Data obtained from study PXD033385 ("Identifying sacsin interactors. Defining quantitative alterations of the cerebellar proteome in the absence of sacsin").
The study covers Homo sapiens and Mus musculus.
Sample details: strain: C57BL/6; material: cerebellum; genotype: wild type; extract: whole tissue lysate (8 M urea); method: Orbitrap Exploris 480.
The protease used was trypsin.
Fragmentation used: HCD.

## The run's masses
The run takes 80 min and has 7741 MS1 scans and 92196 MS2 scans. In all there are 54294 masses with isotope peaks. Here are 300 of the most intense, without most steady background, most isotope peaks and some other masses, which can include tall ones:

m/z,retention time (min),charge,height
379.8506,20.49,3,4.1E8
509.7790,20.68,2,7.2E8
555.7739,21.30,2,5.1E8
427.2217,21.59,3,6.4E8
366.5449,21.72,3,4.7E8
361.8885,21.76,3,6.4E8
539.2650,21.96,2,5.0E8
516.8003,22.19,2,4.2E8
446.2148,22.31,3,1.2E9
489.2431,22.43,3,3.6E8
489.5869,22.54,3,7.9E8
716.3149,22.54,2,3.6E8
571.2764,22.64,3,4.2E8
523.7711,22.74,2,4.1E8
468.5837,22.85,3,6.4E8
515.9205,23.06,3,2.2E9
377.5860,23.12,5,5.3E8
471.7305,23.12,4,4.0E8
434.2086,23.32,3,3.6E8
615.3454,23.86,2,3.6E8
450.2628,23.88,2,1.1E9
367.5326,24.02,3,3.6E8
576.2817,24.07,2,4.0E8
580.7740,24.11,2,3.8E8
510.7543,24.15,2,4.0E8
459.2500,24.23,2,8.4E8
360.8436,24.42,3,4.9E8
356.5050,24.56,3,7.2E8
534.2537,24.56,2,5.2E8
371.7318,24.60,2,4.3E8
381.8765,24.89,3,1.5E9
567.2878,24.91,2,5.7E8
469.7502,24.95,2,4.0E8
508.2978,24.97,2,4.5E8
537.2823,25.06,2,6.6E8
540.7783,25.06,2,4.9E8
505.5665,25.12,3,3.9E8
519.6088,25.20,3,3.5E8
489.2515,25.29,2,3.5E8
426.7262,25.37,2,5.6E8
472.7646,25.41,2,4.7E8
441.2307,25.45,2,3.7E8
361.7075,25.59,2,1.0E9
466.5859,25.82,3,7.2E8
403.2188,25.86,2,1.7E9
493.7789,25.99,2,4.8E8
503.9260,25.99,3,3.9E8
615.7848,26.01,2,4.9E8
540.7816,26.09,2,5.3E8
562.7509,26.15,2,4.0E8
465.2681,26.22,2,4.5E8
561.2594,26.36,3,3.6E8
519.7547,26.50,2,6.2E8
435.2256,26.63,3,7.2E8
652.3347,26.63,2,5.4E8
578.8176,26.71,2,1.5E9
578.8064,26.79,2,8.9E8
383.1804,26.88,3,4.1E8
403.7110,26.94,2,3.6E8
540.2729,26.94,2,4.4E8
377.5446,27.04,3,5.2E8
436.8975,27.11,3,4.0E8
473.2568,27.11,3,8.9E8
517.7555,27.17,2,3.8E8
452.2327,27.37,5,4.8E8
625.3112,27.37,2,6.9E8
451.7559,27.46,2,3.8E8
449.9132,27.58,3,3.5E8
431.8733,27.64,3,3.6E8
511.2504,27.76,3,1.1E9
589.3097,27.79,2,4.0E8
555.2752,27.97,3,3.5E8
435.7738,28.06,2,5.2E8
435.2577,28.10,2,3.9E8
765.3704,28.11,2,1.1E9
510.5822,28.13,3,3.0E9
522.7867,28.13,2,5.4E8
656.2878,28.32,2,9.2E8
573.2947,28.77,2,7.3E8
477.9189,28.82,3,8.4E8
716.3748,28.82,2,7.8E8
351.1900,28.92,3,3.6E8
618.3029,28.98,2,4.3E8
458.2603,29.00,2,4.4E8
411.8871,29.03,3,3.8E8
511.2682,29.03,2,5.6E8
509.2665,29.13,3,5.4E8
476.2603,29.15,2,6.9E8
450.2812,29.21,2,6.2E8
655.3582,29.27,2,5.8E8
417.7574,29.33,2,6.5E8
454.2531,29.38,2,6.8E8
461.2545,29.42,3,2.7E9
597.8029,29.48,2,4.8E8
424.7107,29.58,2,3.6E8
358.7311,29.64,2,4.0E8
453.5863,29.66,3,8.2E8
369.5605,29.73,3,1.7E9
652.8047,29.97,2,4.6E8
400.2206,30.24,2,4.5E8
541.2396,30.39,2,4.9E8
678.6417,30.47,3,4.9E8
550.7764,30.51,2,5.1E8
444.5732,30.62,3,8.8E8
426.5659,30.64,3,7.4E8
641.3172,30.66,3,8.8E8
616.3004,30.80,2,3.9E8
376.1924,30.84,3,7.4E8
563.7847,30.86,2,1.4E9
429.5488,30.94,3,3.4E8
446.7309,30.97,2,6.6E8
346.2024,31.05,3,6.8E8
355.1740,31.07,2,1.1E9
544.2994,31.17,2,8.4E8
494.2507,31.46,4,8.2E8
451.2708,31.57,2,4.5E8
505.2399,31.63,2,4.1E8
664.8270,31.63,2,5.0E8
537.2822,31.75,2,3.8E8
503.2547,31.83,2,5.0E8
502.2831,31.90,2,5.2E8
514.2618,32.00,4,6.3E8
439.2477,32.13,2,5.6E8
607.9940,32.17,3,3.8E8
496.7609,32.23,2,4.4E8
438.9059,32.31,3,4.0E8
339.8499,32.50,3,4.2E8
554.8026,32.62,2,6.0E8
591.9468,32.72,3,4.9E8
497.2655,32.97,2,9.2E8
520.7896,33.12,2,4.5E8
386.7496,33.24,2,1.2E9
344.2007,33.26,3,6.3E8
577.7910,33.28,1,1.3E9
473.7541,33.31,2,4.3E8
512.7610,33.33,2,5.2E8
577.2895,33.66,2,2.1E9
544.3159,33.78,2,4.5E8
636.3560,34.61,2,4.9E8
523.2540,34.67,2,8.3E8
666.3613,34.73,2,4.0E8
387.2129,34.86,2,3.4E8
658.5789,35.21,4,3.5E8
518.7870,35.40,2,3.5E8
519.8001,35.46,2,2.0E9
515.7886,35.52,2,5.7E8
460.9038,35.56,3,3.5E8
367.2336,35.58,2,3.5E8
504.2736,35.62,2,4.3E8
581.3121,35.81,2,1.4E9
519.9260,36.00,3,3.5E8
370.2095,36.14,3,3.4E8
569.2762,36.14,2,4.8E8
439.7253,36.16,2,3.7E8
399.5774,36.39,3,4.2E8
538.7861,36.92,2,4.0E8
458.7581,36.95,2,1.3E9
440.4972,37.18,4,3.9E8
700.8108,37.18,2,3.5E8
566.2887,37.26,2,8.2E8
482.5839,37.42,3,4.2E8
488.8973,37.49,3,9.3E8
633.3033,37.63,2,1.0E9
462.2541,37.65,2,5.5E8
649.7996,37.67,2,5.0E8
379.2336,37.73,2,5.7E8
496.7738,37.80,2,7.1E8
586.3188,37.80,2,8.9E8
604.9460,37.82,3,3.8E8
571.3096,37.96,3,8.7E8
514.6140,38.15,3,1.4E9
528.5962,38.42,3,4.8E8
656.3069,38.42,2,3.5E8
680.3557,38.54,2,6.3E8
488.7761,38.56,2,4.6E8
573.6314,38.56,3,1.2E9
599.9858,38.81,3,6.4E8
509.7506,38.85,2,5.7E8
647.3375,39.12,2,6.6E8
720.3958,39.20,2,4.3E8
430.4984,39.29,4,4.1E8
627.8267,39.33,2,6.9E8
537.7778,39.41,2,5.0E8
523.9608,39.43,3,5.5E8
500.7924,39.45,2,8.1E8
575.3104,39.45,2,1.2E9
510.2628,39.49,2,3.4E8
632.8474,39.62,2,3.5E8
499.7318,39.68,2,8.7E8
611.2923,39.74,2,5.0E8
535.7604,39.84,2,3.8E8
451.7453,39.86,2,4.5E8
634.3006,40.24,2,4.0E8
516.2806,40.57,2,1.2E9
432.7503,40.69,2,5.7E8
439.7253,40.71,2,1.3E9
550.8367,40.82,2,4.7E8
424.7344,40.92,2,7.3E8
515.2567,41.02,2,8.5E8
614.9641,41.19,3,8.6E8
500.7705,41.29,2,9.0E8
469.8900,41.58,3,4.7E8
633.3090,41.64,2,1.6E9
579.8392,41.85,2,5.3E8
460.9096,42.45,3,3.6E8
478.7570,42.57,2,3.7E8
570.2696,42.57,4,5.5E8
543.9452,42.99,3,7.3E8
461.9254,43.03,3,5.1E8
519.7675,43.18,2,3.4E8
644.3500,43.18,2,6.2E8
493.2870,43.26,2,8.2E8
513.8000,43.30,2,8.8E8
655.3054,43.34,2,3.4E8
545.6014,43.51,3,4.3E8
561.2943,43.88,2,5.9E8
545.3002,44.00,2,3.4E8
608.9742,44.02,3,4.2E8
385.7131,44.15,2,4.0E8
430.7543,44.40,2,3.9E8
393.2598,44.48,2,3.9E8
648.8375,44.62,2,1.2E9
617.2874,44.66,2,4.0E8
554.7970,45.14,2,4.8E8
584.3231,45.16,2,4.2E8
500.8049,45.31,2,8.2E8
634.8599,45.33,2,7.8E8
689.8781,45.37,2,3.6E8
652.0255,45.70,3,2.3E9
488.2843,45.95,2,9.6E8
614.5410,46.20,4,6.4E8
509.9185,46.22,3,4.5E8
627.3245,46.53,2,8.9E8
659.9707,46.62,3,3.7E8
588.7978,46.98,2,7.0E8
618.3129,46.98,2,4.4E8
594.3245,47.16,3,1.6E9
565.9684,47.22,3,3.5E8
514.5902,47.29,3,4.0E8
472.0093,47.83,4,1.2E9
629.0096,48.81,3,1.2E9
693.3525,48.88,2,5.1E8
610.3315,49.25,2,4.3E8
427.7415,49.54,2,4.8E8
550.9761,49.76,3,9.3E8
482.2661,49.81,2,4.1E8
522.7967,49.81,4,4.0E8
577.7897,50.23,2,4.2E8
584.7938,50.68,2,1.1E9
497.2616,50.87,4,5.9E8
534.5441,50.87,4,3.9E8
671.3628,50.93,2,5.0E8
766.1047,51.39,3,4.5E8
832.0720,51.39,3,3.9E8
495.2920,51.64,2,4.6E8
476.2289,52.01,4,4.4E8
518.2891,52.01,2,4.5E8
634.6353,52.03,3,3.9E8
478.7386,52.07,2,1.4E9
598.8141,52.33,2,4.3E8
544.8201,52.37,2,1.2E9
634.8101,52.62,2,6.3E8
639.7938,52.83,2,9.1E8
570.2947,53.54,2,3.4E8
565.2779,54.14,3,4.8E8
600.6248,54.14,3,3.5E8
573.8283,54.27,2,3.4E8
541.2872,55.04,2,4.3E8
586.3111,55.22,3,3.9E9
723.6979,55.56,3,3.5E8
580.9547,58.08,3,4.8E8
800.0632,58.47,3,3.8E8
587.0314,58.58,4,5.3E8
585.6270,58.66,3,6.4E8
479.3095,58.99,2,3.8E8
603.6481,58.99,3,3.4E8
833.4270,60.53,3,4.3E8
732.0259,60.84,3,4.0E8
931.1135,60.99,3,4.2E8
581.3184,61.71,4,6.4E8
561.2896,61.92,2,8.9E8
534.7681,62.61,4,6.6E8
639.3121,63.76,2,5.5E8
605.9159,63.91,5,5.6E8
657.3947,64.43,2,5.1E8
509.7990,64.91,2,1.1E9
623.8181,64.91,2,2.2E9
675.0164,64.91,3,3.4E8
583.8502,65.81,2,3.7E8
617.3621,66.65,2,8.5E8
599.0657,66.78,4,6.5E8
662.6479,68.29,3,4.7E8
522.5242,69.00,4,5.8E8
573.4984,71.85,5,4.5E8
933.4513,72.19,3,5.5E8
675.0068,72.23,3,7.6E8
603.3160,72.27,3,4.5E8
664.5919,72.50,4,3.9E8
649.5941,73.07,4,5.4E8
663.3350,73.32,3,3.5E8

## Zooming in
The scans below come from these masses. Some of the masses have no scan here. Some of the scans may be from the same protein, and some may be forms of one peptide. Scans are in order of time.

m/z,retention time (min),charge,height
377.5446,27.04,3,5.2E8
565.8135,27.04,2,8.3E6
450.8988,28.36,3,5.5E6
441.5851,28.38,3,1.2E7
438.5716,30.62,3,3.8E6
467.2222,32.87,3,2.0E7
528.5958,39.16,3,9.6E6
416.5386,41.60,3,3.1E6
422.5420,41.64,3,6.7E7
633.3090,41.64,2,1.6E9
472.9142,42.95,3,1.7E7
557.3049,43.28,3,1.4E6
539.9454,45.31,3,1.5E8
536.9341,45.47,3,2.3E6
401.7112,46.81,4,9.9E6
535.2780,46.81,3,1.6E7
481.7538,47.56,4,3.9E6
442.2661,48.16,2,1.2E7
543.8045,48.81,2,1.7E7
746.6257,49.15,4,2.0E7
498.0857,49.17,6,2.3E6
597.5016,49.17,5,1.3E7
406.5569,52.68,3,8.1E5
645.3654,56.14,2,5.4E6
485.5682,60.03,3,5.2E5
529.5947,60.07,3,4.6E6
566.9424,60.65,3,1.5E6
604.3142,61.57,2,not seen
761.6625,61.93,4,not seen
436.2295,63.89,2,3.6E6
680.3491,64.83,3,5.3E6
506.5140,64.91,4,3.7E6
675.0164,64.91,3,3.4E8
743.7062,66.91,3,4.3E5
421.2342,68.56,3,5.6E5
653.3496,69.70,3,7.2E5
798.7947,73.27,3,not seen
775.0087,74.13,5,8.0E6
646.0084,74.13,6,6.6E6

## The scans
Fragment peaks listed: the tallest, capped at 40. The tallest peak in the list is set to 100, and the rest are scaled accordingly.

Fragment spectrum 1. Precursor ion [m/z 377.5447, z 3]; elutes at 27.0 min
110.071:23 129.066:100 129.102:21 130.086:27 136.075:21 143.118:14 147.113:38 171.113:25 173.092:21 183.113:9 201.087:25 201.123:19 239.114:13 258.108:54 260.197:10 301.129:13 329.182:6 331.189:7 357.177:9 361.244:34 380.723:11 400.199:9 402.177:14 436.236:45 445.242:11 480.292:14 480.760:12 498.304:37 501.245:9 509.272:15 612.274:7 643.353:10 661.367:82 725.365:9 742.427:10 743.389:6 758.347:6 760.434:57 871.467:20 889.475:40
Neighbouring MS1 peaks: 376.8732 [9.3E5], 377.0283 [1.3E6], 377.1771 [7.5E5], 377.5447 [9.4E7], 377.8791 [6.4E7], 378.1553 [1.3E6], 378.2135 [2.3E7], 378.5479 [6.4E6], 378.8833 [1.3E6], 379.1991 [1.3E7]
What each peak is:
147.113: y1 +K
260.197: y2 +L
361.244: y3 +T
498.304: y4 +H
661.367: y5 +Y
331.189: y5++
760.434: y6 +V
380.723: y6++
889.475: y7 +E
445.242: y7++
480.760: y8++ +A
509.272: y9++ +G
171.113: b2 +LG
129.102: y1-H2O
130.086: y1-NH3
480.292: y4-H2O
643.353: y5-H2O
742.427: y6-H2O
871.467: y7-H2O
436.236: y7-H2O++
143.118: a2
129.066: internal GA
173.092: internal AE-CO
201.087: internal AE
239.114: internal HT
258.108: internal GAE
301.129: internal YH
357.177: internal GAEV
400.199: internal VYH
402.177: internal YHT
501.245: internal VYHT
110.071: immonium H
136.075: immonium Y
Top candidate: LGAEVYHTLK
How sure: confident, 99%
Other contenders: none found

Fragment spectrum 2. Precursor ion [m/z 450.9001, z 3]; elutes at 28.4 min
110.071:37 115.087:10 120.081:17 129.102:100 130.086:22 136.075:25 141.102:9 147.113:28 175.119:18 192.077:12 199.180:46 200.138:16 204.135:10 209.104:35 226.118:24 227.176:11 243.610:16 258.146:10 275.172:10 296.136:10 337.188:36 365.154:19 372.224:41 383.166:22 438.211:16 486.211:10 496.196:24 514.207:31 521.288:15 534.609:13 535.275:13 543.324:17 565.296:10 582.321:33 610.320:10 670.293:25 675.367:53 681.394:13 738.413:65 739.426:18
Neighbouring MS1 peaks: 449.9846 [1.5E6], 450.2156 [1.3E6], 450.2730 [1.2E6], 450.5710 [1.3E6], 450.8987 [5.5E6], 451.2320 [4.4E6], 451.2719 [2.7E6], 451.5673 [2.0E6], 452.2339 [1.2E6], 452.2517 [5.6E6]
What each peak is:
147.113: y1 +K
275.172: y2 +Q
372.224: y3 +P
582.321: y5 +N[Ammonia-loss]L
681.394: y6 +V
738.413: y7 +G
209.104: b2 +AH
296.136: b3 +S
383.166: b4 +S
514.207: b5 +M
670.293: b7 +VG
129.102: y1-H2O
130.086: y1-NH3
258.146: y2-NH3
565.296: y5-NH3
365.154: b4-H2O
496.196: b5-H2O
486.211: a5
226.118: internal PQ
110.071: immonium H
Top candidate: AHSSMVGVN[Ammonia-loss]LPQK
How sure: likely, 75%
Other contenders: none found

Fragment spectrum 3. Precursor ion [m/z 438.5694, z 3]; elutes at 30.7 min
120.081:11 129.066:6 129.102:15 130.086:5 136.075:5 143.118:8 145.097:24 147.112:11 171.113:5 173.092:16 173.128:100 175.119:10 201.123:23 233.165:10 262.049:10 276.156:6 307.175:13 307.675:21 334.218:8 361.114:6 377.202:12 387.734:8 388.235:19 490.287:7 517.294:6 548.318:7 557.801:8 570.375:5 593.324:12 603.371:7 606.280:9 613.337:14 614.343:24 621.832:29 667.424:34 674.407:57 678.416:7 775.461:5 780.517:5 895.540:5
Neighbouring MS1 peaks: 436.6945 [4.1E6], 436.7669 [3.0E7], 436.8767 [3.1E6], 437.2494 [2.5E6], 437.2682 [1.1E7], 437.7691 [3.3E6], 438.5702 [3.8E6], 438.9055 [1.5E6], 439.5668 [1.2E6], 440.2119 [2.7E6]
What each peak is:
175.119: y1 +R
548.318: y4 +PLY
557.801: y9++
593.324: y10++ +A
621.832: y11++ +G
129.066: b2 +AG
136.075: immonium Y
Top candidate: AGAAERD[Dehydrated]LPLYR
How sure: unlikely, 20%
Other contenders: AGAAE[Dehydrated]RDLPLYR, unlikely, 15%

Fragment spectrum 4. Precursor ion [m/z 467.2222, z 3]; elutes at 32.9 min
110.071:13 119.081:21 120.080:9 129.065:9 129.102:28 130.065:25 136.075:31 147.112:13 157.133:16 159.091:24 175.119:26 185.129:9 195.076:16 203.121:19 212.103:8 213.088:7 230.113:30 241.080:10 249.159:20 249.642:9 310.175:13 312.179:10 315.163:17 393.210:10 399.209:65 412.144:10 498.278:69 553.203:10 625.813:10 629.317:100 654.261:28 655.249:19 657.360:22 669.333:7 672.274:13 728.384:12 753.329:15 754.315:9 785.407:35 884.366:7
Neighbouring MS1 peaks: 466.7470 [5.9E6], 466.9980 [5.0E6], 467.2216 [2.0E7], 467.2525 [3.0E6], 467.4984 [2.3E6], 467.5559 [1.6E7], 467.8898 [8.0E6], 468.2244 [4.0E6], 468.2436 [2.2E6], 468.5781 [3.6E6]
What each peak is:
175.119: y1 +R
312.179: y2 +H
399.209: y3 +S
498.278: y4 +V
249.642: y4++
629.317: y5 +M
315.163: y5++
728.384: y6 +V
785.407: y7 +G
393.210: y7++
672.274: b6
241.080: b2-NH3
412.144: b4-NH3
654.261: b6-H2O
655.249: b6-NH3
753.329: b7-H2O
754.315: b7-NH3
884.366: b8-H2O
230.113: a2
110.071: immonium H
159.091: immonium W
Top candidate: QENGWGVMVSHR
How sure: confident, 99%
Other contenders: none found

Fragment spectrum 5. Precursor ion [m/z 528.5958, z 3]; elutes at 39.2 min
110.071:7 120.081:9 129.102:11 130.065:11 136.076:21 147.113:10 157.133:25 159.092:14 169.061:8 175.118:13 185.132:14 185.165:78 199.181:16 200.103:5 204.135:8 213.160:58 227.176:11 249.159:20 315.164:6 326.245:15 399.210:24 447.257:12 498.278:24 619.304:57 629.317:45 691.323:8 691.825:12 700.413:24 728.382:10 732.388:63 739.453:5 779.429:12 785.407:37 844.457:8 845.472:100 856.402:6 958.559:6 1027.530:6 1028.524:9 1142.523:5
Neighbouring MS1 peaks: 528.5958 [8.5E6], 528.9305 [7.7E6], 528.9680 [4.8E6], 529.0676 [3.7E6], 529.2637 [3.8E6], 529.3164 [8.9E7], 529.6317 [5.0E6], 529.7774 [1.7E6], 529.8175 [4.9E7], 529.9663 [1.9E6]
Against scan 4, the neutral mass is about 184.12 Da heavier. Shared peaks include scan 4's y1, y3, y4, y5, y5++, y6 and y7. Moved by the same mass: scan 4's b6 to 856.402 (b8 here).
What each peak is:
175.118: y1 +R
399.210: y3 +SH
498.278: y4 +V
629.317: y5 +M
315.164: y5++
728.382: y6 +V
785.407: y7 +G
1028.524: y9 +GW
185.132: b2 +LA
856.402: b8
691.323: y12-H2O++
691.825: y12-NH3++
157.133: a2
110.071: immonium H
159.092: immonium W
Top candidate: LAQENGWGVMVSHR
How sure: confident, 99%
Other contenders: none found
Likely also present: VIILGDSGVGK (2+), giving y1 147.113, y2 204.135, b2 213.160, b3 326.245, y5 447.257, y7 619.304, y8 732.388, y9 845.472, y10 958.559

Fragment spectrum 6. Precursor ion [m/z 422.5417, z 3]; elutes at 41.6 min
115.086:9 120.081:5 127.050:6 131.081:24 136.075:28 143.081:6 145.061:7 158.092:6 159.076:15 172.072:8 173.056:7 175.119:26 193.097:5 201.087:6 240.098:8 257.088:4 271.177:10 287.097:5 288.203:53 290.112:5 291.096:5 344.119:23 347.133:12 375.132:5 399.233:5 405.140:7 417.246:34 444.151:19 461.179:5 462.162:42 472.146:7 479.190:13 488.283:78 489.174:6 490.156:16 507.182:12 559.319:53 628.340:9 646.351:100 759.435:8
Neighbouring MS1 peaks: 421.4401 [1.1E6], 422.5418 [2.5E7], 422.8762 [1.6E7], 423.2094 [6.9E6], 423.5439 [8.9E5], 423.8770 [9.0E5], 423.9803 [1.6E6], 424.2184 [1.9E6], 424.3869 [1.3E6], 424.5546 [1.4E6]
What each peak is:
175.119: y1 +R
288.203: y2 +L
417.246: y3 +E
488.283: y4 +A
559.319: y5 +A
646.351: y6 +S
759.435: y7 +I
173.056: b2 +DG
287.097: b3 +N
344.119: b4 +G
507.182: b5 +Y
158.092: y1-NH3
271.177: y2-NH3
399.233: y3-H2O
628.340: y6-H2O
489.174: b5-H2O
490.156: b5-NH3
145.061: a2
479.190: a5
115.086: internal AA-CO
131.081: internal SA-CO
143.081: internal AA
159.076: internal SA
172.072: internal GN
201.087: internal AE
136.075: immonium Y
Top candidate: DGNGYISAAELR
How sure: confident, 99%
Other contenders: none found

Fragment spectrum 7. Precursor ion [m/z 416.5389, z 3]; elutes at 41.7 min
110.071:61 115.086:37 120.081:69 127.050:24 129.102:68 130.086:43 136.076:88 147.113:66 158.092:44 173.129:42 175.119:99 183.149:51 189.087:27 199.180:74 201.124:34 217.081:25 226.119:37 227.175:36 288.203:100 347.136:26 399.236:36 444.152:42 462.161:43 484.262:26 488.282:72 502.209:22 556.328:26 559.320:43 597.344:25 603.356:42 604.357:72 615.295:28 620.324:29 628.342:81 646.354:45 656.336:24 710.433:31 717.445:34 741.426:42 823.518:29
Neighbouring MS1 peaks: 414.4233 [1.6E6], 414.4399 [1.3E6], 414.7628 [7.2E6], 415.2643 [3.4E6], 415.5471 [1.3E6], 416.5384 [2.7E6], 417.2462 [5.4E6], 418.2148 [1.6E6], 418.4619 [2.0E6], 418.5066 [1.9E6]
What each peak is: none made
Top candidate: no confident match

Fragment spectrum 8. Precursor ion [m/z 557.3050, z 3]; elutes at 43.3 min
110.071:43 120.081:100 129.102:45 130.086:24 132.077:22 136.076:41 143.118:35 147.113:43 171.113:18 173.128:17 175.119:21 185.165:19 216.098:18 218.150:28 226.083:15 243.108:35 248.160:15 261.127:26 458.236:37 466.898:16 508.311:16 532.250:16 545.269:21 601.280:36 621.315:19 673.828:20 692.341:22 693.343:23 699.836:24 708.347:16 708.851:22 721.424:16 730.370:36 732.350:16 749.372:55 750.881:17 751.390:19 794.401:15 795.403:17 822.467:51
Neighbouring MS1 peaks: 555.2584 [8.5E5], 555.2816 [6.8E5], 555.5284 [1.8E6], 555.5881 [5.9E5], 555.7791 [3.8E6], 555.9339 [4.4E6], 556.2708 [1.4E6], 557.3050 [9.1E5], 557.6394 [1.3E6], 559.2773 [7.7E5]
What each peak is:
147.113: y1 +K
248.160: y2 +T
508.311: y4 +FI
721.424: y6 +NV
822.467: y7 +T
621.315: b6
749.372: b7 +Q
129.102: y1-H2O
130.086: y1-NH3
732.350: b7-NH3
110.071: immonium H
120.081: immonium F
Top candidate: NGVHVNQVTNVFITK
How sure: confident, 99%
Other contenders: none found

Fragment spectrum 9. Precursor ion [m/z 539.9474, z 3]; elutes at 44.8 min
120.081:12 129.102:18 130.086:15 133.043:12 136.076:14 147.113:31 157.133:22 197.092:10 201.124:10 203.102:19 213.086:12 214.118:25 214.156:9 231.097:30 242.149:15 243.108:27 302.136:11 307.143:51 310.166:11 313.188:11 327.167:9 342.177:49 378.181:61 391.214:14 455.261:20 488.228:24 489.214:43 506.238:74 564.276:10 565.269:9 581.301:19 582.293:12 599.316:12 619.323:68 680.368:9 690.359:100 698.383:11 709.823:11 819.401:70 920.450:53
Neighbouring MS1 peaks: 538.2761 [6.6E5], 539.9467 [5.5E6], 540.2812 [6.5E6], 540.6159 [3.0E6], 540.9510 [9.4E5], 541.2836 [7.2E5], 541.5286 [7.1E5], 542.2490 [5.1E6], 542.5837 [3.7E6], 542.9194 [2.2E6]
What each peak is:
147.113: y1 +K
307.143: y2 +C[Carbamidomethyl]
378.181: y3 +A
506.238: y4 +Q
619.323: y5 +I
310.166: y5++
690.359: y6 +A
819.401: y7 +E
920.450: y8 +T
582.293: y11++ +GSV
214.118: b2 +VN
342.177: b3 +Q
455.261: b4 +I
599.316: b6 +GS
698.383: b7 +V
129.102: y1-H2O
130.086: y1-NH3
488.228: y4-H2O
489.214: y4-NH3
197.092: b2-NH3
581.301: b6-H2O
680.368: b7-H2O
201.124: internal VT
203.102: internal TE-CO
213.086: internal TE-H2O
214.156: internal QI-CO
231.097: internal TE
242.149: internal QI
243.108: internal NQ
302.136: internal TEA
313.188: internal AIQ
133.043: immonium C(cam)
Top candidate: VNQIGSVTEAIQAC[Carbamidomethyl]K
How sure: confident, 99%
Other contenders: none found

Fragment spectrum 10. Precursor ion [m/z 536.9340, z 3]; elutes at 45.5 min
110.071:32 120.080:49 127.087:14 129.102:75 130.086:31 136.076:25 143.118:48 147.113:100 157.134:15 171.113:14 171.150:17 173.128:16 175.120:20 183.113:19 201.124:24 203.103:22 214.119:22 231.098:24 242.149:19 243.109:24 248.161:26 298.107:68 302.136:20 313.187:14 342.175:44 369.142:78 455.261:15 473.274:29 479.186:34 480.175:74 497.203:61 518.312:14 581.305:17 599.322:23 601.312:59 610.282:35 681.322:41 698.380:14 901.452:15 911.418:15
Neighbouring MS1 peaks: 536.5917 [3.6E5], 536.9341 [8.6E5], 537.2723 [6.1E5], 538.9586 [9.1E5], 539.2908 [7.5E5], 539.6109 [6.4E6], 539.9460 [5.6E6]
Compared with scan 9, the neutral mass is about 9.04 Da lighter. Shared peaks include that scan's b2, b3, b4, b6, b7 and y1. Shifted by that mass: that scan's y2 to 298.107, y3 to 369.142, y4 to 497.203, y5 to 610.282, y6 to 681.322.
What each peak is:
147.113: y1 +K
298.107: y2 +C[Trioxidation]
369.142: y3 +A
497.203: y4 +Q
610.282: y5 +I
681.322: y6 +A
911.418: y8 +TE
214.119: b2 +VN
342.175: b3 +Q
455.261: b4 +I
599.322: b6 +GS
698.380: b7 +V
129.102: y1-H2O
130.086: y1-NH3
480.175: y4-NH3
581.305: b6-H2O
143.118: internal IG-CO
171.113: internal IG
173.128: internal VT-CO
183.113: internal VT-H2O
201.124: internal VT
203.103: internal TE-CO
231.098: internal TE
242.149: internal QI
243.109: internal NQ
302.136: internal TEA
313.187: internal AIQ
Top candidate: VNQIGSVTEAIQAC[Trioxidation]K
How sure: probable, 90%
Other contenders: none found

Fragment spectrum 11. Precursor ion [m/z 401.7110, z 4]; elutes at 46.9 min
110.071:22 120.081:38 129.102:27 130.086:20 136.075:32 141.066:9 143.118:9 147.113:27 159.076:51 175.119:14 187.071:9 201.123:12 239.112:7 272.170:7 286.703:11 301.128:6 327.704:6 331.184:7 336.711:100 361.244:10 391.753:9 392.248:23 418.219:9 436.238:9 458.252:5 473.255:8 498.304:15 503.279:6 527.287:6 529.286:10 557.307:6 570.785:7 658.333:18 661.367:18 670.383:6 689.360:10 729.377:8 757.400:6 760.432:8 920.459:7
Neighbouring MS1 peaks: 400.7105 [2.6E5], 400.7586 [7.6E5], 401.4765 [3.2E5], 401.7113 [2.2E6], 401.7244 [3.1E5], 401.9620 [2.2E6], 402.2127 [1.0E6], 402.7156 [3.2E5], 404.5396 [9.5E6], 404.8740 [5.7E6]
Relative to scan 1, this peptide measures about 473.20 Da heavier. Recurring here: scan 1's y1, y3, y4, y5, y5++ and y6.
What each peak is:
147.113: y1 +K
361.244: y3 +TL
498.304: y4 +H
661.367: y5 +Y
331.184: y5++
760.432: y6 +V
473.255: y12+++
187.071: b2 +DA
129.102: y1-H2O
130.086: y1-NH3
436.238: y7-H2O++
557.307: y10-NH3++
159.076: a2
239.112: internal HT
301.128: internal YH
458.252: internal MRLG
110.071: immonium H
136.075: immonium Y
Top candidate: DAMRLGAEVYHTLK
How sure: probable, 90%
Other contenders: none found

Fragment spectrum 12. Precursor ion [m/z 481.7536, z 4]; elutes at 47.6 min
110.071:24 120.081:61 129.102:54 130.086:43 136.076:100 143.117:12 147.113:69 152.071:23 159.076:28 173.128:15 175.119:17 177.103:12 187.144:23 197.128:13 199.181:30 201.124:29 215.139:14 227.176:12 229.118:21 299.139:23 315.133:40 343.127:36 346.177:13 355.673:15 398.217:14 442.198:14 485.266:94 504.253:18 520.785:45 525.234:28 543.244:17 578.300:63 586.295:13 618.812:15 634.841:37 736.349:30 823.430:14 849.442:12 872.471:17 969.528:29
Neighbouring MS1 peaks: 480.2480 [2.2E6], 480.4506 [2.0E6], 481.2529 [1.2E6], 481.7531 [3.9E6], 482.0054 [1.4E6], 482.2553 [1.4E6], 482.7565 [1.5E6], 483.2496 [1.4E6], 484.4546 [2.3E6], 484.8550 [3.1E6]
What each peak is: none made
Top candidate: unidentified

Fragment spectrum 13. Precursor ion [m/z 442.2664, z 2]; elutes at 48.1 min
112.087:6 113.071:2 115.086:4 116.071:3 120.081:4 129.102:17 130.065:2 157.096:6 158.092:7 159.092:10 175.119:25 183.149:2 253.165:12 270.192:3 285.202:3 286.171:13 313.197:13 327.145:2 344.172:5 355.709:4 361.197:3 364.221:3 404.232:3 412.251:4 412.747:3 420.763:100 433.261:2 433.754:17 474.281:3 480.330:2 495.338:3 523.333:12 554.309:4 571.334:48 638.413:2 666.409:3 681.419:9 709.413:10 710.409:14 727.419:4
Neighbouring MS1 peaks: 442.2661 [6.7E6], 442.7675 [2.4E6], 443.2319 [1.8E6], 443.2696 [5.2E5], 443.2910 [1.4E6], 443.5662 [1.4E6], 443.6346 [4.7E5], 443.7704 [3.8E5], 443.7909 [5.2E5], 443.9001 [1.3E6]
What each peak is: none made
Top candidate: not identified

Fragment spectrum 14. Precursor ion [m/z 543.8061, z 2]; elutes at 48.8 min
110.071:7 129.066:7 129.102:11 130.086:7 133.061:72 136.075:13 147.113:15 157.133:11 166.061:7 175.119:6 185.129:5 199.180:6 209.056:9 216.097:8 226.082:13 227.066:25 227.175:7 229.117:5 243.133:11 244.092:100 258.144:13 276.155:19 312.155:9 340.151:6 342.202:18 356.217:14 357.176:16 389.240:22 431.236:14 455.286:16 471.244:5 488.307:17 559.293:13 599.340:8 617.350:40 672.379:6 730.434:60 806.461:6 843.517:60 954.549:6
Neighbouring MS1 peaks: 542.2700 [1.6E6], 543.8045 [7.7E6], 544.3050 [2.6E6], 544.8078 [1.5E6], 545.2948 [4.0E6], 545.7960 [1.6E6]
What each peak is:
147.113: y1 +K
276.155: y2 +E
389.240: y3 +I
488.307: y4 +V
617.350: y5 +E
730.434: y6 +I
843.517: y7 +L
244.092: b2 +DQ
357.176: b3 +L
129.102: y1-H2O
130.086: y1-NH3
258.144: y2-H2O
599.340: y5-H2O
954.549: y8-NH3
226.082: b2-H2O
227.066: b2-NH3
340.151: b3-NH3
216.097: a2
199.180: internal LI-CO
227.175: internal LI
229.117: internal EV
243.133: internal IE
342.202: internal IEV
356.217: internal LIE
455.286: internal LIEV
471.244: internal EVIE
Top candidate: DQLIEVIEK
How sure: confident, 99%
Other contenders: none found

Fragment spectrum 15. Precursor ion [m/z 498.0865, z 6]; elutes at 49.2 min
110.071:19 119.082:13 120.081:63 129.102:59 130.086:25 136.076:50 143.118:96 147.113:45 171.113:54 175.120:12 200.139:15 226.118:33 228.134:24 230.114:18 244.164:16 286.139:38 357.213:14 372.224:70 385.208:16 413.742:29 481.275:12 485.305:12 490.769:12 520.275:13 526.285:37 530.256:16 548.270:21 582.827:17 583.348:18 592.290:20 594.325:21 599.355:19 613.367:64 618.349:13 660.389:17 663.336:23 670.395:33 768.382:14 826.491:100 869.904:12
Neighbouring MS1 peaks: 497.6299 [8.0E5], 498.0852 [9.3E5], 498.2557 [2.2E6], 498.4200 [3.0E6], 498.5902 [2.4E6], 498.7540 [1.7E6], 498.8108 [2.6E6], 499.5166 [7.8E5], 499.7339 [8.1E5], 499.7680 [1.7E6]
What each peak is:
147.113: y1 +K
372.224: y3 +PQ
485.305: y4 +L
599.355: y5 +N
171.113: b2 +LG
286.139: b3 +D
385.208: b4 +V
548.270: b5 +Y
129.102: y1-H2O
130.086: y1-NH3
530.256: b5-H2O
143.118: a2
357.213: a4
520.275: a5
200.139: internal NL-CO
226.118: internal PQ
228.134: internal NL
230.114: internal GTA
110.071: immonium H
120.081: immonium F
136.076: immonium Y
Top candidate: LGDVYVNDAFGTAHRAHSSMVGVNLPQK
How sure: probable, 90%
Other contenders: none found

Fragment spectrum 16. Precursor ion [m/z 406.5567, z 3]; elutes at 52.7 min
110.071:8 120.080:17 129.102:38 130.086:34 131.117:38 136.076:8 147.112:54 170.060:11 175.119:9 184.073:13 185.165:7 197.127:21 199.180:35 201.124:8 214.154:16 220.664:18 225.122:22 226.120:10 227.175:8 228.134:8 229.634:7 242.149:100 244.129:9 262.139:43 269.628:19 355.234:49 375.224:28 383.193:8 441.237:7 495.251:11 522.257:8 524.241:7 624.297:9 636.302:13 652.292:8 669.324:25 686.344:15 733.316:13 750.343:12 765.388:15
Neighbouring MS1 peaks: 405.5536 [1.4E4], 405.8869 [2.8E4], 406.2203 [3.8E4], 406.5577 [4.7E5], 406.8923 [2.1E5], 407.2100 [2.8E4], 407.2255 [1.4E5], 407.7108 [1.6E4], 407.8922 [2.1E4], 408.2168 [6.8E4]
What each peak is:
147.112: y1 +K
262.139: y2 +D
375.224: y3 +L
522.257: y4 +M[Oxidation]
636.302: y5 +N
750.343: y6 +N
242.149: b2 +IQ
355.234: b3 +L
129.102: y1-H2O
130.086: y1-NH3
244.129: y2-H2O
686.344: y6-CH4SO
733.316: y6-NH3
225.122: b2-NH3
214.154: a2
199.180: internal LI-CO
227.175: internal LI
228.134: internal IN
Top candidate: IQLINNM[Oxidation]LDK
How sure: confident, 99%
Other contenders: none found

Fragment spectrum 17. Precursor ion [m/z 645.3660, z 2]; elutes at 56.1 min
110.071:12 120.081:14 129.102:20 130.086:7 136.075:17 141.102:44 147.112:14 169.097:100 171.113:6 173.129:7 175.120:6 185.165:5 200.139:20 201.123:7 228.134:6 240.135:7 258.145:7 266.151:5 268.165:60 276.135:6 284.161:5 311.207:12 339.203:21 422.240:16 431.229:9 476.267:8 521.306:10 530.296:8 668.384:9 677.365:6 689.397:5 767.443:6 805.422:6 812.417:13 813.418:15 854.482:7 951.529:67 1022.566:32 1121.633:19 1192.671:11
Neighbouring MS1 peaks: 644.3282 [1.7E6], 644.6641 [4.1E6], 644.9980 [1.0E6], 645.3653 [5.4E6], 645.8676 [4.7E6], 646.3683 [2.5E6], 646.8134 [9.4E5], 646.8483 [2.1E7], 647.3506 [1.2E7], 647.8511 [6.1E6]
What each peak is:
147.112: y1 +K
422.240: y3 +FQ
521.306: y4 +V
767.443: y6 +VF
854.482: y7 +S
951.529: y8 +P
476.267: y8++
1022.566: y9 +A
1121.633: y10 +V
1192.671: y11 +A
169.097: b2 +PA
268.165: b3 +V
339.203: b4 +A
129.102: y1-H2O
130.086: y1-NH3
258.145: y2-NH3
141.102: a2
311.207: a4
171.113: internal AV
266.151: internal PSV-H2O
276.135: internal FQ
284.161: internal PSV
431.229: internal PSVF
530.296: internal PSVFV
677.365: internal PSVFVF
120.081: immonium F
Top candidate: PAVAPSVFVFQK
How sure: confident, 99%
Other contenders: none found

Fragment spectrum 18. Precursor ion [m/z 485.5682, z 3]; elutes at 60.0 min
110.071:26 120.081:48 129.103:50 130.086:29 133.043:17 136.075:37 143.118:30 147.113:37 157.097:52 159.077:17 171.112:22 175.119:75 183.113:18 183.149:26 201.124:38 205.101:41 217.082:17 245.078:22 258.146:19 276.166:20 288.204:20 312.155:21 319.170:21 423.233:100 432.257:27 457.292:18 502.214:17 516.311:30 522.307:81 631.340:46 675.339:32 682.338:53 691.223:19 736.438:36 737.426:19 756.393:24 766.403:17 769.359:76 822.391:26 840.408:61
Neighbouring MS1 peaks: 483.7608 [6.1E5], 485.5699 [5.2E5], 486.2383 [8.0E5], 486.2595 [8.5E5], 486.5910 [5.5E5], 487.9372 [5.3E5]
What each peak is:
175.119: y1 +R
276.166: y2 +T
423.233: y3 +F
522.307: y4 +V
682.338: y5 +C[Carbamidomethyl]
769.359: y6 +S
840.408: y7 +A
245.078: b2 +ED
502.214: b5 +ISG
822.391: y7-H2O
217.082: a2
143.118: internal GI-CO
159.077: internal AS
171.112: internal GI
183.113: internal IS-H2O
201.124: internal IS
258.146: internal ISG
120.081: immonium F
133.043: immonium C(cam)
Top candidate: EDISGIASC[Carbamidomethyl]VFTR
How sure: confident, 99%
Other contenders: none found

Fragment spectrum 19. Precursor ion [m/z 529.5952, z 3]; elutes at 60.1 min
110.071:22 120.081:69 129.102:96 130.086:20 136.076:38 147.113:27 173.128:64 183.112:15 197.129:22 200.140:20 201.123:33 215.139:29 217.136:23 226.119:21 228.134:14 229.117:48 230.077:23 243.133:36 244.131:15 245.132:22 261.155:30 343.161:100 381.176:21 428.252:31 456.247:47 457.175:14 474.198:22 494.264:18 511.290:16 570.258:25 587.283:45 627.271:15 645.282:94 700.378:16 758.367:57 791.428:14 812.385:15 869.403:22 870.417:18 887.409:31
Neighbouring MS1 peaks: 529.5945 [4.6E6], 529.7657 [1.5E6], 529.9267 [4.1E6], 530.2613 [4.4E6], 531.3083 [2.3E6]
What each peak is:
147.113: y1 +K
261.155: y2 +N
645.282: y6
758.367: y7 +L
887.409: y8 +E
229.117: b2 +LD
343.161: b3 +N
456.247: b4 +L
587.283: b5 +M
129.102: y1-H2O
130.086: y1-NH3
244.131: y2-NH3
627.271: y6-H2O
869.403: y8-H2O
570.258: b5-NH3
812.385: b7-NH3
201.123: a2
428.252: a4
200.140: internal NL-CO
215.139: internal LE-CO
217.136: internal LM-CO
228.134: internal NL
230.077: internal DN
243.133: internal LE
245.132: internal LM
474.198: internal DNLM
Top candidate: LDNLMLELDGT[Dehydrated]ENK
How sure: possible, 50%
Other contenders: LDNLMLELD[Dehydrated]GTENK, unlikely, 20%; LDNLMLELDGTE[Dehydrated]NK, unlikely, 15%

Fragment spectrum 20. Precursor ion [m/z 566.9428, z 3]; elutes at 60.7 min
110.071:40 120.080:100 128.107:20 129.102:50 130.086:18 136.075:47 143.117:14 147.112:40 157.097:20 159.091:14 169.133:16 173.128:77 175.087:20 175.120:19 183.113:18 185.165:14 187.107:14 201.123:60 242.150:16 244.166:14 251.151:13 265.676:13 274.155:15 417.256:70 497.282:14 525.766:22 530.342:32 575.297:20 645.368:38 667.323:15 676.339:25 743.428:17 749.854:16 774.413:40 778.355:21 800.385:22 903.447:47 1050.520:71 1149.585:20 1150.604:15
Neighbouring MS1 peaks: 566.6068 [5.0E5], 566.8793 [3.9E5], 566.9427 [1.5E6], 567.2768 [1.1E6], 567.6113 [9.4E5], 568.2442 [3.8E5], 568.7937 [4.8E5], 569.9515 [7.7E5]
What each peak is:
147.112: y1 +K
417.256: y4 +GGR
530.342: y5 +I
265.676: y5++
645.368: y6 +D
774.413: y7 +E
903.447: y8 +E
1050.520: y9 +F
525.766: y9++
1149.585: y10 +V
575.297: y10++
676.339: y11++ +W[Oxidation]
749.854: y12++ +M[Oxidation]
800.385: y13++ +T
201.123: b2 +VT
129.102: y1-H2O
130.086: y1-NH3
667.323: y11-H2O++
183.113: b2-H2O
778.355: b6-H2O
173.128: a2
120.080: immonium F
159.091: immonium W
Top candidate: VTM[Oxidation]W[Oxidation]VFEEDIGGRK
How sure: probable, 90%
Other contenders: none found

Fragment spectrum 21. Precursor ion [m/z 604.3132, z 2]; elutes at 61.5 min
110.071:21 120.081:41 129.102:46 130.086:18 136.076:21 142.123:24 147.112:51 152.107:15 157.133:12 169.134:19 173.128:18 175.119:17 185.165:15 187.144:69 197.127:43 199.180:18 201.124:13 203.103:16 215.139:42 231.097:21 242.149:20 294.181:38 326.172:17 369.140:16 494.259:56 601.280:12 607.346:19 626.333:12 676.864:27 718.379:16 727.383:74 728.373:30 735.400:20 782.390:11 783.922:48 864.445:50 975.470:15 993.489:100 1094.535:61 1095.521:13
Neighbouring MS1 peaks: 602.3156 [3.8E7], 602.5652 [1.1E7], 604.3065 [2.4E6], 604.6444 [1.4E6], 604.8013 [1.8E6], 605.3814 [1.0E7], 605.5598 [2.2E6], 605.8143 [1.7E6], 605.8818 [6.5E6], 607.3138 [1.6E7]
What each peak is:
147.112: y1 +K
294.181: y2 +F
494.259: y4 +AE
607.346: y5 +I
735.400: y6 +Q
864.445: y7 +E
993.489: y8 +E
1094.535: y9 +T
215.139: b2 +LT
601.280: b5 +EEQ
129.102: y1-H2O
130.086: y1-NH3
718.379: y6-NH3
975.470: y8-H2O
197.127: b2-H2O
326.172: b3-H2O
187.144: a2
203.103: internal TE-CO
231.097: internal TE
242.149: internal QI
120.081: immonium F
Top candidate: LTEEQIAEFK
How sure: confident, 99%
Other contenders: none found

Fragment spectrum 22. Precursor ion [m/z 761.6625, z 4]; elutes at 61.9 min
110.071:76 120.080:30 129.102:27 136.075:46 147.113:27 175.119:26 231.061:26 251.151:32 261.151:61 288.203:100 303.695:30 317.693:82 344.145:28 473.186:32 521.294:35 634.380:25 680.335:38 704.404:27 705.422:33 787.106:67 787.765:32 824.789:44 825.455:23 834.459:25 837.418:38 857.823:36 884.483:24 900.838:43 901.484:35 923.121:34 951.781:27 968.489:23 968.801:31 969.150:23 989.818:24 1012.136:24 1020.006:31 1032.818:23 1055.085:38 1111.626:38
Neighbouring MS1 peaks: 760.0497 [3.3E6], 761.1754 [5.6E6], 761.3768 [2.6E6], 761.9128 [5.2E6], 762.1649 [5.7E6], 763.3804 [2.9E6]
What each peak is:
147.113: y1 +K
1055.085: y17++
1111.626: y18++ +L
787.106: y19+++ +H
857.823: y21+++ +VI
900.838: y22+++ +E
231.061: b2 +DD
344.145: b3 +L
473.186: b4 +E
129.102: y1-H2O
110.071: immonium H
Top candidate: DDLEVIHLIEEHQLVREHLLTNHLK
How sure: probable, 90%
Other contenders: none found

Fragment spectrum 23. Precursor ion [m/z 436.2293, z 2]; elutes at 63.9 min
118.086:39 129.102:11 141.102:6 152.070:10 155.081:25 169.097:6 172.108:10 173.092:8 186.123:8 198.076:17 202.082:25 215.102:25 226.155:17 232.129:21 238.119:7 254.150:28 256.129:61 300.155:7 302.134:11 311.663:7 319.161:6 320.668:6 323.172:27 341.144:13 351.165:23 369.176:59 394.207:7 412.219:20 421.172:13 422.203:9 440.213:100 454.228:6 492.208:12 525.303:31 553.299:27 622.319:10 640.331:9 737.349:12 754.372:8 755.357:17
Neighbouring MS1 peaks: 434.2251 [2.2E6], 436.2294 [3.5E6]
What each peak is:
118.086: y1 +V
232.129: y2 +N
319.161: y3 +S
155.081: b2 +PG
254.150: b3 +V
369.176: b4 +D
440.213: b5 +A
553.299: b6 +L
640.331: b7 +S
754.372: b8 +N
215.102: y2-NH3
302.134: y3-NH3
351.165: b4-H2O
422.203: b5-H2O
622.319: b7-H2O
737.349: b8-NH3
226.155: a3
412.219: a5
525.303: a6
202.082: internal SN
300.155: internal DAL
Top candidate: PGVDALSNV
How sure: confident, 99%
Other contenders: none found

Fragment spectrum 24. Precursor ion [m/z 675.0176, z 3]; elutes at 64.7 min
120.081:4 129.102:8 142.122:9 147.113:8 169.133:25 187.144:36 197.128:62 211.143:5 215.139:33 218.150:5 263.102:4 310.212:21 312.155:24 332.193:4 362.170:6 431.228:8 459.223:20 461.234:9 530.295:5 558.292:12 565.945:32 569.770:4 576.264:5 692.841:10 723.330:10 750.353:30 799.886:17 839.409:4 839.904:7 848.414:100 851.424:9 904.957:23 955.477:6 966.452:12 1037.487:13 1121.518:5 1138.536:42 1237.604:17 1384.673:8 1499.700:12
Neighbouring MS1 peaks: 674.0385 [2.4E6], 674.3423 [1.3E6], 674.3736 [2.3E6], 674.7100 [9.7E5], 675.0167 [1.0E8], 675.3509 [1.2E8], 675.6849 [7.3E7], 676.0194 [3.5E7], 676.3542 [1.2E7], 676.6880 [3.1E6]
What each peak is:
147.113: y1 +K
218.150: y2 +A
332.193: y3 +N
461.234: y4 +E
576.264: y5 +D
723.330: y6 +F
362.170: y6++
851.424: y7 +K
966.452: y8 +D
1037.487: y9 +A
1138.536: y10 +T
569.770: y10++
1237.604: y11 +V
1384.673: y12 +F
692.841: y12++
1499.700: y13 +D
750.353: y13++
799.886: y14++ +V
848.414: y15++ +P
565.945: y15+++
904.957: y16++ +L
955.477: y17++ +T
215.139: b2 +IT
129.102: y1-H2O
1121.518: y10-NH3
839.409: y15-H2O++
839.904: y15-NH3++
197.128: b2-H2O
310.212: b3-H2O
187.144: a2
211.143: internal LP
263.102: internal DF
312.155: internal PVD
459.223: internal PVDF
558.292: internal PVDFV
120.081: immonium F
Top candidate: ITLPVDFVTADKFDENAK
How sure: confident, 99%
Other contenders: none found

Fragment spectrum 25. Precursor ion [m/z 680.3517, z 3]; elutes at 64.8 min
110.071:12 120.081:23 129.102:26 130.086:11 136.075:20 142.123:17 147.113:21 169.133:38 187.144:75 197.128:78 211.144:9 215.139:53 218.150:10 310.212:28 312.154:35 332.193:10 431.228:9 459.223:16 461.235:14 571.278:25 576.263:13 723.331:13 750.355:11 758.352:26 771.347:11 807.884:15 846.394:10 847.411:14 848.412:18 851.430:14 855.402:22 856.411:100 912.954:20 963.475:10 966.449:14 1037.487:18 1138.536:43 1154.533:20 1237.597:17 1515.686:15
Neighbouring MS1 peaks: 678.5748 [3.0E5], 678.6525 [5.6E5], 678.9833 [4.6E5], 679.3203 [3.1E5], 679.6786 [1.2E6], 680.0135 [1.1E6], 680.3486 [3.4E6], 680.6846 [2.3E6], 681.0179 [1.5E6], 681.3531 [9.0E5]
What each peak is: none made
Top candidate: unassigned

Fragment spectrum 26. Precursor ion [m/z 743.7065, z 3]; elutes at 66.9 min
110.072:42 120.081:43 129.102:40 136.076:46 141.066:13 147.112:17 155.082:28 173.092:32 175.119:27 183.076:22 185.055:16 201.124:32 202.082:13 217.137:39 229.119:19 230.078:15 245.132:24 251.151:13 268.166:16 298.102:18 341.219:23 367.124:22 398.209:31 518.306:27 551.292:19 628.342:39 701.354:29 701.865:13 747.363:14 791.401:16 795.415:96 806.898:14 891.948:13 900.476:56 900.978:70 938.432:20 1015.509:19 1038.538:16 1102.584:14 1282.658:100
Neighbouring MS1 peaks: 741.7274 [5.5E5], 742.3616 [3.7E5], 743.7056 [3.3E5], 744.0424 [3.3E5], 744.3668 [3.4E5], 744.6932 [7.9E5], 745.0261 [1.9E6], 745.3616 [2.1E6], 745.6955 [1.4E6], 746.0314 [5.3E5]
What each peak is:
175.119: y1 +R
551.292: y5
795.415: y7 +PF
398.209: y7++
1038.538: y10 +GSV
1282.658: y12 +PF
900.476: y17++
701.354: y13-H2O++
183.076: b2-H2O
298.102: b3-H2O
173.092: a2
155.082: internal PG
202.082: internal DN-CO
230.078: internal DN
251.151: internal LH
268.166: internal PGI
518.306: internal PGILH
110.072: immonium H
120.081: immonium F
136.076: immonium Y
900.978: y17++ M+1
Top candidate: EADNPGILHPFGSVPFGYGVR
How sure: probable, 90%
Other contenders: none found

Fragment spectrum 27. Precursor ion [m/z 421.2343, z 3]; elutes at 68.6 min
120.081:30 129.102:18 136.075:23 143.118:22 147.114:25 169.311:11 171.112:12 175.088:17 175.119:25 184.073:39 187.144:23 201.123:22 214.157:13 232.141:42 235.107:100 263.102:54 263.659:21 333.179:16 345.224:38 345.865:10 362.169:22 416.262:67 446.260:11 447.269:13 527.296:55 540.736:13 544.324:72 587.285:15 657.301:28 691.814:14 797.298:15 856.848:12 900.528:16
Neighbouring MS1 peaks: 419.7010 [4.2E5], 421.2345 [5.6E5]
What each peak is:
175.119: y1 +R
232.141: y2 +G
345.224: y3 +I
416.262: y4 +A
544.324: y5 +Q
900.528: y9
263.102: b2 +DF
362.169: b3 +V
527.296: y5-NH3
587.285: b6-H2O
235.107: a2
143.118: internal VA-CO
171.112: internal VA
120.081: immonium F
Top candidate: DFVAATIQAIGR
How sure: confident, 99%
Other contenders: none found

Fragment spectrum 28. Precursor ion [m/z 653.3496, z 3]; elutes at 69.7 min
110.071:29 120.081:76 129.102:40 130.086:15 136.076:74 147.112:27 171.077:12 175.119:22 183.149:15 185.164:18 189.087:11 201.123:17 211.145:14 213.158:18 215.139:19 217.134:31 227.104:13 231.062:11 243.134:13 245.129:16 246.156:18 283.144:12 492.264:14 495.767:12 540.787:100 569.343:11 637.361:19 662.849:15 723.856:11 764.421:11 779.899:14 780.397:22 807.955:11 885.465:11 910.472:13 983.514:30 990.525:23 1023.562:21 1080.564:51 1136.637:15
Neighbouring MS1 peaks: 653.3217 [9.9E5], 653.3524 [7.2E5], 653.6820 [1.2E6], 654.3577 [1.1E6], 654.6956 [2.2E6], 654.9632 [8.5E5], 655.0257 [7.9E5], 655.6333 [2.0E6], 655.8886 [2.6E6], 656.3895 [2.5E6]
What each peak is:
175.119: y1 +R
910.472: y7
1023.562: y8 +I
1136.637: y9 +L
637.361: y10++ +H
807.955: y13++ +EVI
231.062: b2 +DD
110.071: immonium H
Top candidate: DDLEVIHLIEEHQLVR
How sure: probable, 90%
Other contenders: none found

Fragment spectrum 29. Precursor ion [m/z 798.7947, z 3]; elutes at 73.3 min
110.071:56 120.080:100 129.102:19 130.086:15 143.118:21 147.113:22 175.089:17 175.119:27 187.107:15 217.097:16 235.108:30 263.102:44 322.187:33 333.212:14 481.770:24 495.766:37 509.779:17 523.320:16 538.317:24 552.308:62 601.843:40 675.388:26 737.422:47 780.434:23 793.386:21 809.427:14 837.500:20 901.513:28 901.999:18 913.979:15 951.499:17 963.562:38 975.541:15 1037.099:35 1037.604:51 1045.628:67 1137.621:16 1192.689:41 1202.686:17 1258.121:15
What each peak is:
147.113: y1 +K
333.212: y3 +SV
1045.628: y9
523.320: y9++
1192.689: y10 +F
963.562: y16++
1037.099: y17++ +F
737.422: y18+++ +H
322.187: b3 +IAH
495.766: b8++
552.308: b9++ +L
1202.686: b10 +V
601.843: b10++
901.513: b15++
129.102: y1-H2O
130.086: y1-NH3
187.107: internal SV
110.071: immonium H
120.080: immonium F
1037.604: y17++ M+1
Top candidate: IAHFLDRHLVFPLLEFLSVK
How sure: confident, 99%
Other contenders: none found

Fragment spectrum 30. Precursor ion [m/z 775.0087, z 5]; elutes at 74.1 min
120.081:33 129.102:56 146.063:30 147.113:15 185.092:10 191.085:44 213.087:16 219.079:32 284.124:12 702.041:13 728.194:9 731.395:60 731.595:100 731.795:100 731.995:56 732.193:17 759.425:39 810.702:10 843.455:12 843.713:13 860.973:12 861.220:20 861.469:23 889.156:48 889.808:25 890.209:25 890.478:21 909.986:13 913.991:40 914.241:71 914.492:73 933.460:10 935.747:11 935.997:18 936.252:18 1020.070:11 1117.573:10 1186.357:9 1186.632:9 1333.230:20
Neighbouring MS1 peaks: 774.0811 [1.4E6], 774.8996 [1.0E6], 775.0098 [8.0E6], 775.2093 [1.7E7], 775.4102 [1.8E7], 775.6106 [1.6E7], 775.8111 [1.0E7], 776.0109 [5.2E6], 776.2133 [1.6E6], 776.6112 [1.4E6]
What each peak is:
147.113: y1 +K
759.425: y7
1020.070: y17++
1333.230: y23++
889.156: y23+++
731.395: y32^5
219.079: b2 +MS
129.102: y1-H2O
191.085: a2
284.124: internal PDA
120.081: immonium F
731.595: y32^5 M+1
731.795: y32^5 M+2
731.995: y32^5 M+3
Top candidate: MSPDAMNALFKPTIDSIIEHLRDLFQKPEVSTVK
How sure: possible, 60%
Other contenders: none found

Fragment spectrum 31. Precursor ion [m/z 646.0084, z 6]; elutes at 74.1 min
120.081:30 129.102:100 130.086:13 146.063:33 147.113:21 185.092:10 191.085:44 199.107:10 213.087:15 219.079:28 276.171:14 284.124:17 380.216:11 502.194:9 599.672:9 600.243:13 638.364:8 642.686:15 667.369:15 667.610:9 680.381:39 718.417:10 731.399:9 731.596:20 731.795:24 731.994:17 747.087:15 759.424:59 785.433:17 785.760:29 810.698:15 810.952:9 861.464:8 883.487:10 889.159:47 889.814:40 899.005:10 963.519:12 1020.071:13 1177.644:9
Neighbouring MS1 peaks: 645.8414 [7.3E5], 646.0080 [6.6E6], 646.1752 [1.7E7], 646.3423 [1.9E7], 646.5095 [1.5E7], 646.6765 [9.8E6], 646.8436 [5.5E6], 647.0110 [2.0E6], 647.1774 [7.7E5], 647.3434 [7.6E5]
What each peak is:
147.113: y1 +K
759.424: y7
380.216: y7++
638.364: y11++
899.005: y15++
599.672: y15+++
963.519: y16++ +E
642.686: y16+++
1020.071: y17++ +I
680.381: y17+++
747.087: y19+++ +SI
1177.644: y20++ +D
785.433: y20+++
889.159: y23+++ +PTI
219.079: b2 +MS
502.194: b5 +PDA
129.102: y1-H2O
130.086: y1-NH3
191.085: a2
185.092: internal SP
199.107: internal PT
213.087: internal PD
276.171: internal FK
284.124: internal PDA
600.243: internal PDAMNA
120.081: immonium F
785.760: y20+++ M+1
Top candidate: MSPDAMNALFKPTIDSIIEHLRDLFQKPEVSTVK
How sure: probable, 90%
Other contenders: none found

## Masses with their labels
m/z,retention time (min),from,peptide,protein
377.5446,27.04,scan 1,LGAEVYHTLK,Eno2
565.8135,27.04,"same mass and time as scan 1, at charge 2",LGAEVYHTLK,Eno2
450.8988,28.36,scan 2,AHSSMVGVN[Ammonia-loss]LPQK (uncertain),"Pgk1, if the peptide is right"
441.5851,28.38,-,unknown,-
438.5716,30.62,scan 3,AGAAERD[Dehydrated]LPLYR (only a guess),"Eno2, if the peptide is right"
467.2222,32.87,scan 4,QENGWGVMVSHR,Eno2
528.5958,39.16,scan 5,LAQENGWGVMVSHR,Eno2
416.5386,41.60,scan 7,unknown,-
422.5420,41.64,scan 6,DGNGYISAAELR,Calm1
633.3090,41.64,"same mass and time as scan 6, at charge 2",DGNGYISAAELR,Calm1
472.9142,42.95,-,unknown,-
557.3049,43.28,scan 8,NGVHVNQVTNVFITK,Enpp5
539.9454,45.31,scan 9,VNQIGSVTEAIQAC[Carbamidomethyl]K,Eno2
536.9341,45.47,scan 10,VNQIGSVTEAIQAC[Trioxidation]K,Eno2
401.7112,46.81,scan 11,DAMRLGAEVYHTLK,Eno2
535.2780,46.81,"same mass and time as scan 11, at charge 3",DAMRLGAEVYHTLK,Eno2
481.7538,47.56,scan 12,unknown,-
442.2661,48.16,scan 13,unknown,-
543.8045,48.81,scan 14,DQLIEVIEK,Ap3b2
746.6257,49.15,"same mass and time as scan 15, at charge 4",LGDVYVNDAFGTAHRAHSSMVGVNLPQK,Pgk1
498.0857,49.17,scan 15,LGDVYVNDAFGTAHRAHSSMVGVNLPQK,Pgk1
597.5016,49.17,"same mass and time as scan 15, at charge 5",LGDVYVNDAFGTAHRAHSSMVGVNLPQK,Pgk1
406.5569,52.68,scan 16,IQLINNM[Oxidation]LDK,Pgk1
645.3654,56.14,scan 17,PAVAPSVFVFQK,Ranbp3
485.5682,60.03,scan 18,EDISGIASC[Carbamidomethyl]VFTR,Llgl1
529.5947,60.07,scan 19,LDNLMLELDGT[Dehydrated]ENK (site uncertain),Eno2
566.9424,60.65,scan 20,VTM[Oxidation]W[Oxidation]VFEEDIGGRK,Gpd1
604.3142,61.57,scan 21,LTEEQIAEFK,Calm1 (or a close relative)
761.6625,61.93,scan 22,DDLEVIHLIEEHQLVREHLLTNHLK,RO60
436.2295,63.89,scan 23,PGVDALSNV,Pgk1
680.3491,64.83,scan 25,unknown,-
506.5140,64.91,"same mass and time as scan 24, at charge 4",ITLPVDFVTADKFDENAK,Pgk1
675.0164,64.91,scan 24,ITLPVDFVTADKFDENAK,Pgk1
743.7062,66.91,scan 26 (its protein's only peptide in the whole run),EADNPGILHPFGSVPFGYGVR,Cyp27a1 (rests on one peptide)
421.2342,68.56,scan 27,DFVAATIQAIGR,Ap3b2
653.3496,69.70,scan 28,DDLEVIHLIEEHQLVR,RO60
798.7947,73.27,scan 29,IAHFLDRHLVFPLLEFLSVK,Eif3e
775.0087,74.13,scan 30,MSPDAMNALFKPTIDSIIEHLRDLFQKPEVSTVK (uncertain),"Hspa12a, if the peptide is right"
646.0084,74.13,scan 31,MSPDAMNALFKPTIDSIIEHLRDLFQKPEVSTVK,Hspa12a

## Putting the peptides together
- Scans 1, 4, 5, 9, 10, 11 and 19: 6 peptides of Gamma-enolase (Eno2, P17183). These scans cover residues 90-103, 180-193 and 344-372 of its 434 residues. Scan 3 may belong here too.
- Scans 6 and 21: 2 peptides of Calmodulin-1 (Calm1, P0DP26). These scans cover residues 5-14 and 96-107 of its 149 residues. 1 of the peptides could also come from a close relative.
- Scans 14 and 27: 2 peptides of AP-3 complex subunit beta-2 (Ap3b2, Q9JME5). These scans cover residues 181-189 and 424-435 of its 1082 residues.
- Scans 15, 16, 23 and 24: 4 peptides of Phosphoglycerate kinase 1 (Pgk1, P09411). These scans cover residues 157-184, 221-230, 280-297 and 409-417 of its 417 residues. Scan 2 may belong here too.
- Scans 22 and 28: 2 peptides of RNA-binding protein Ro60 (RO60, O08848). These scans cover residues 240-264 of its 538 residues.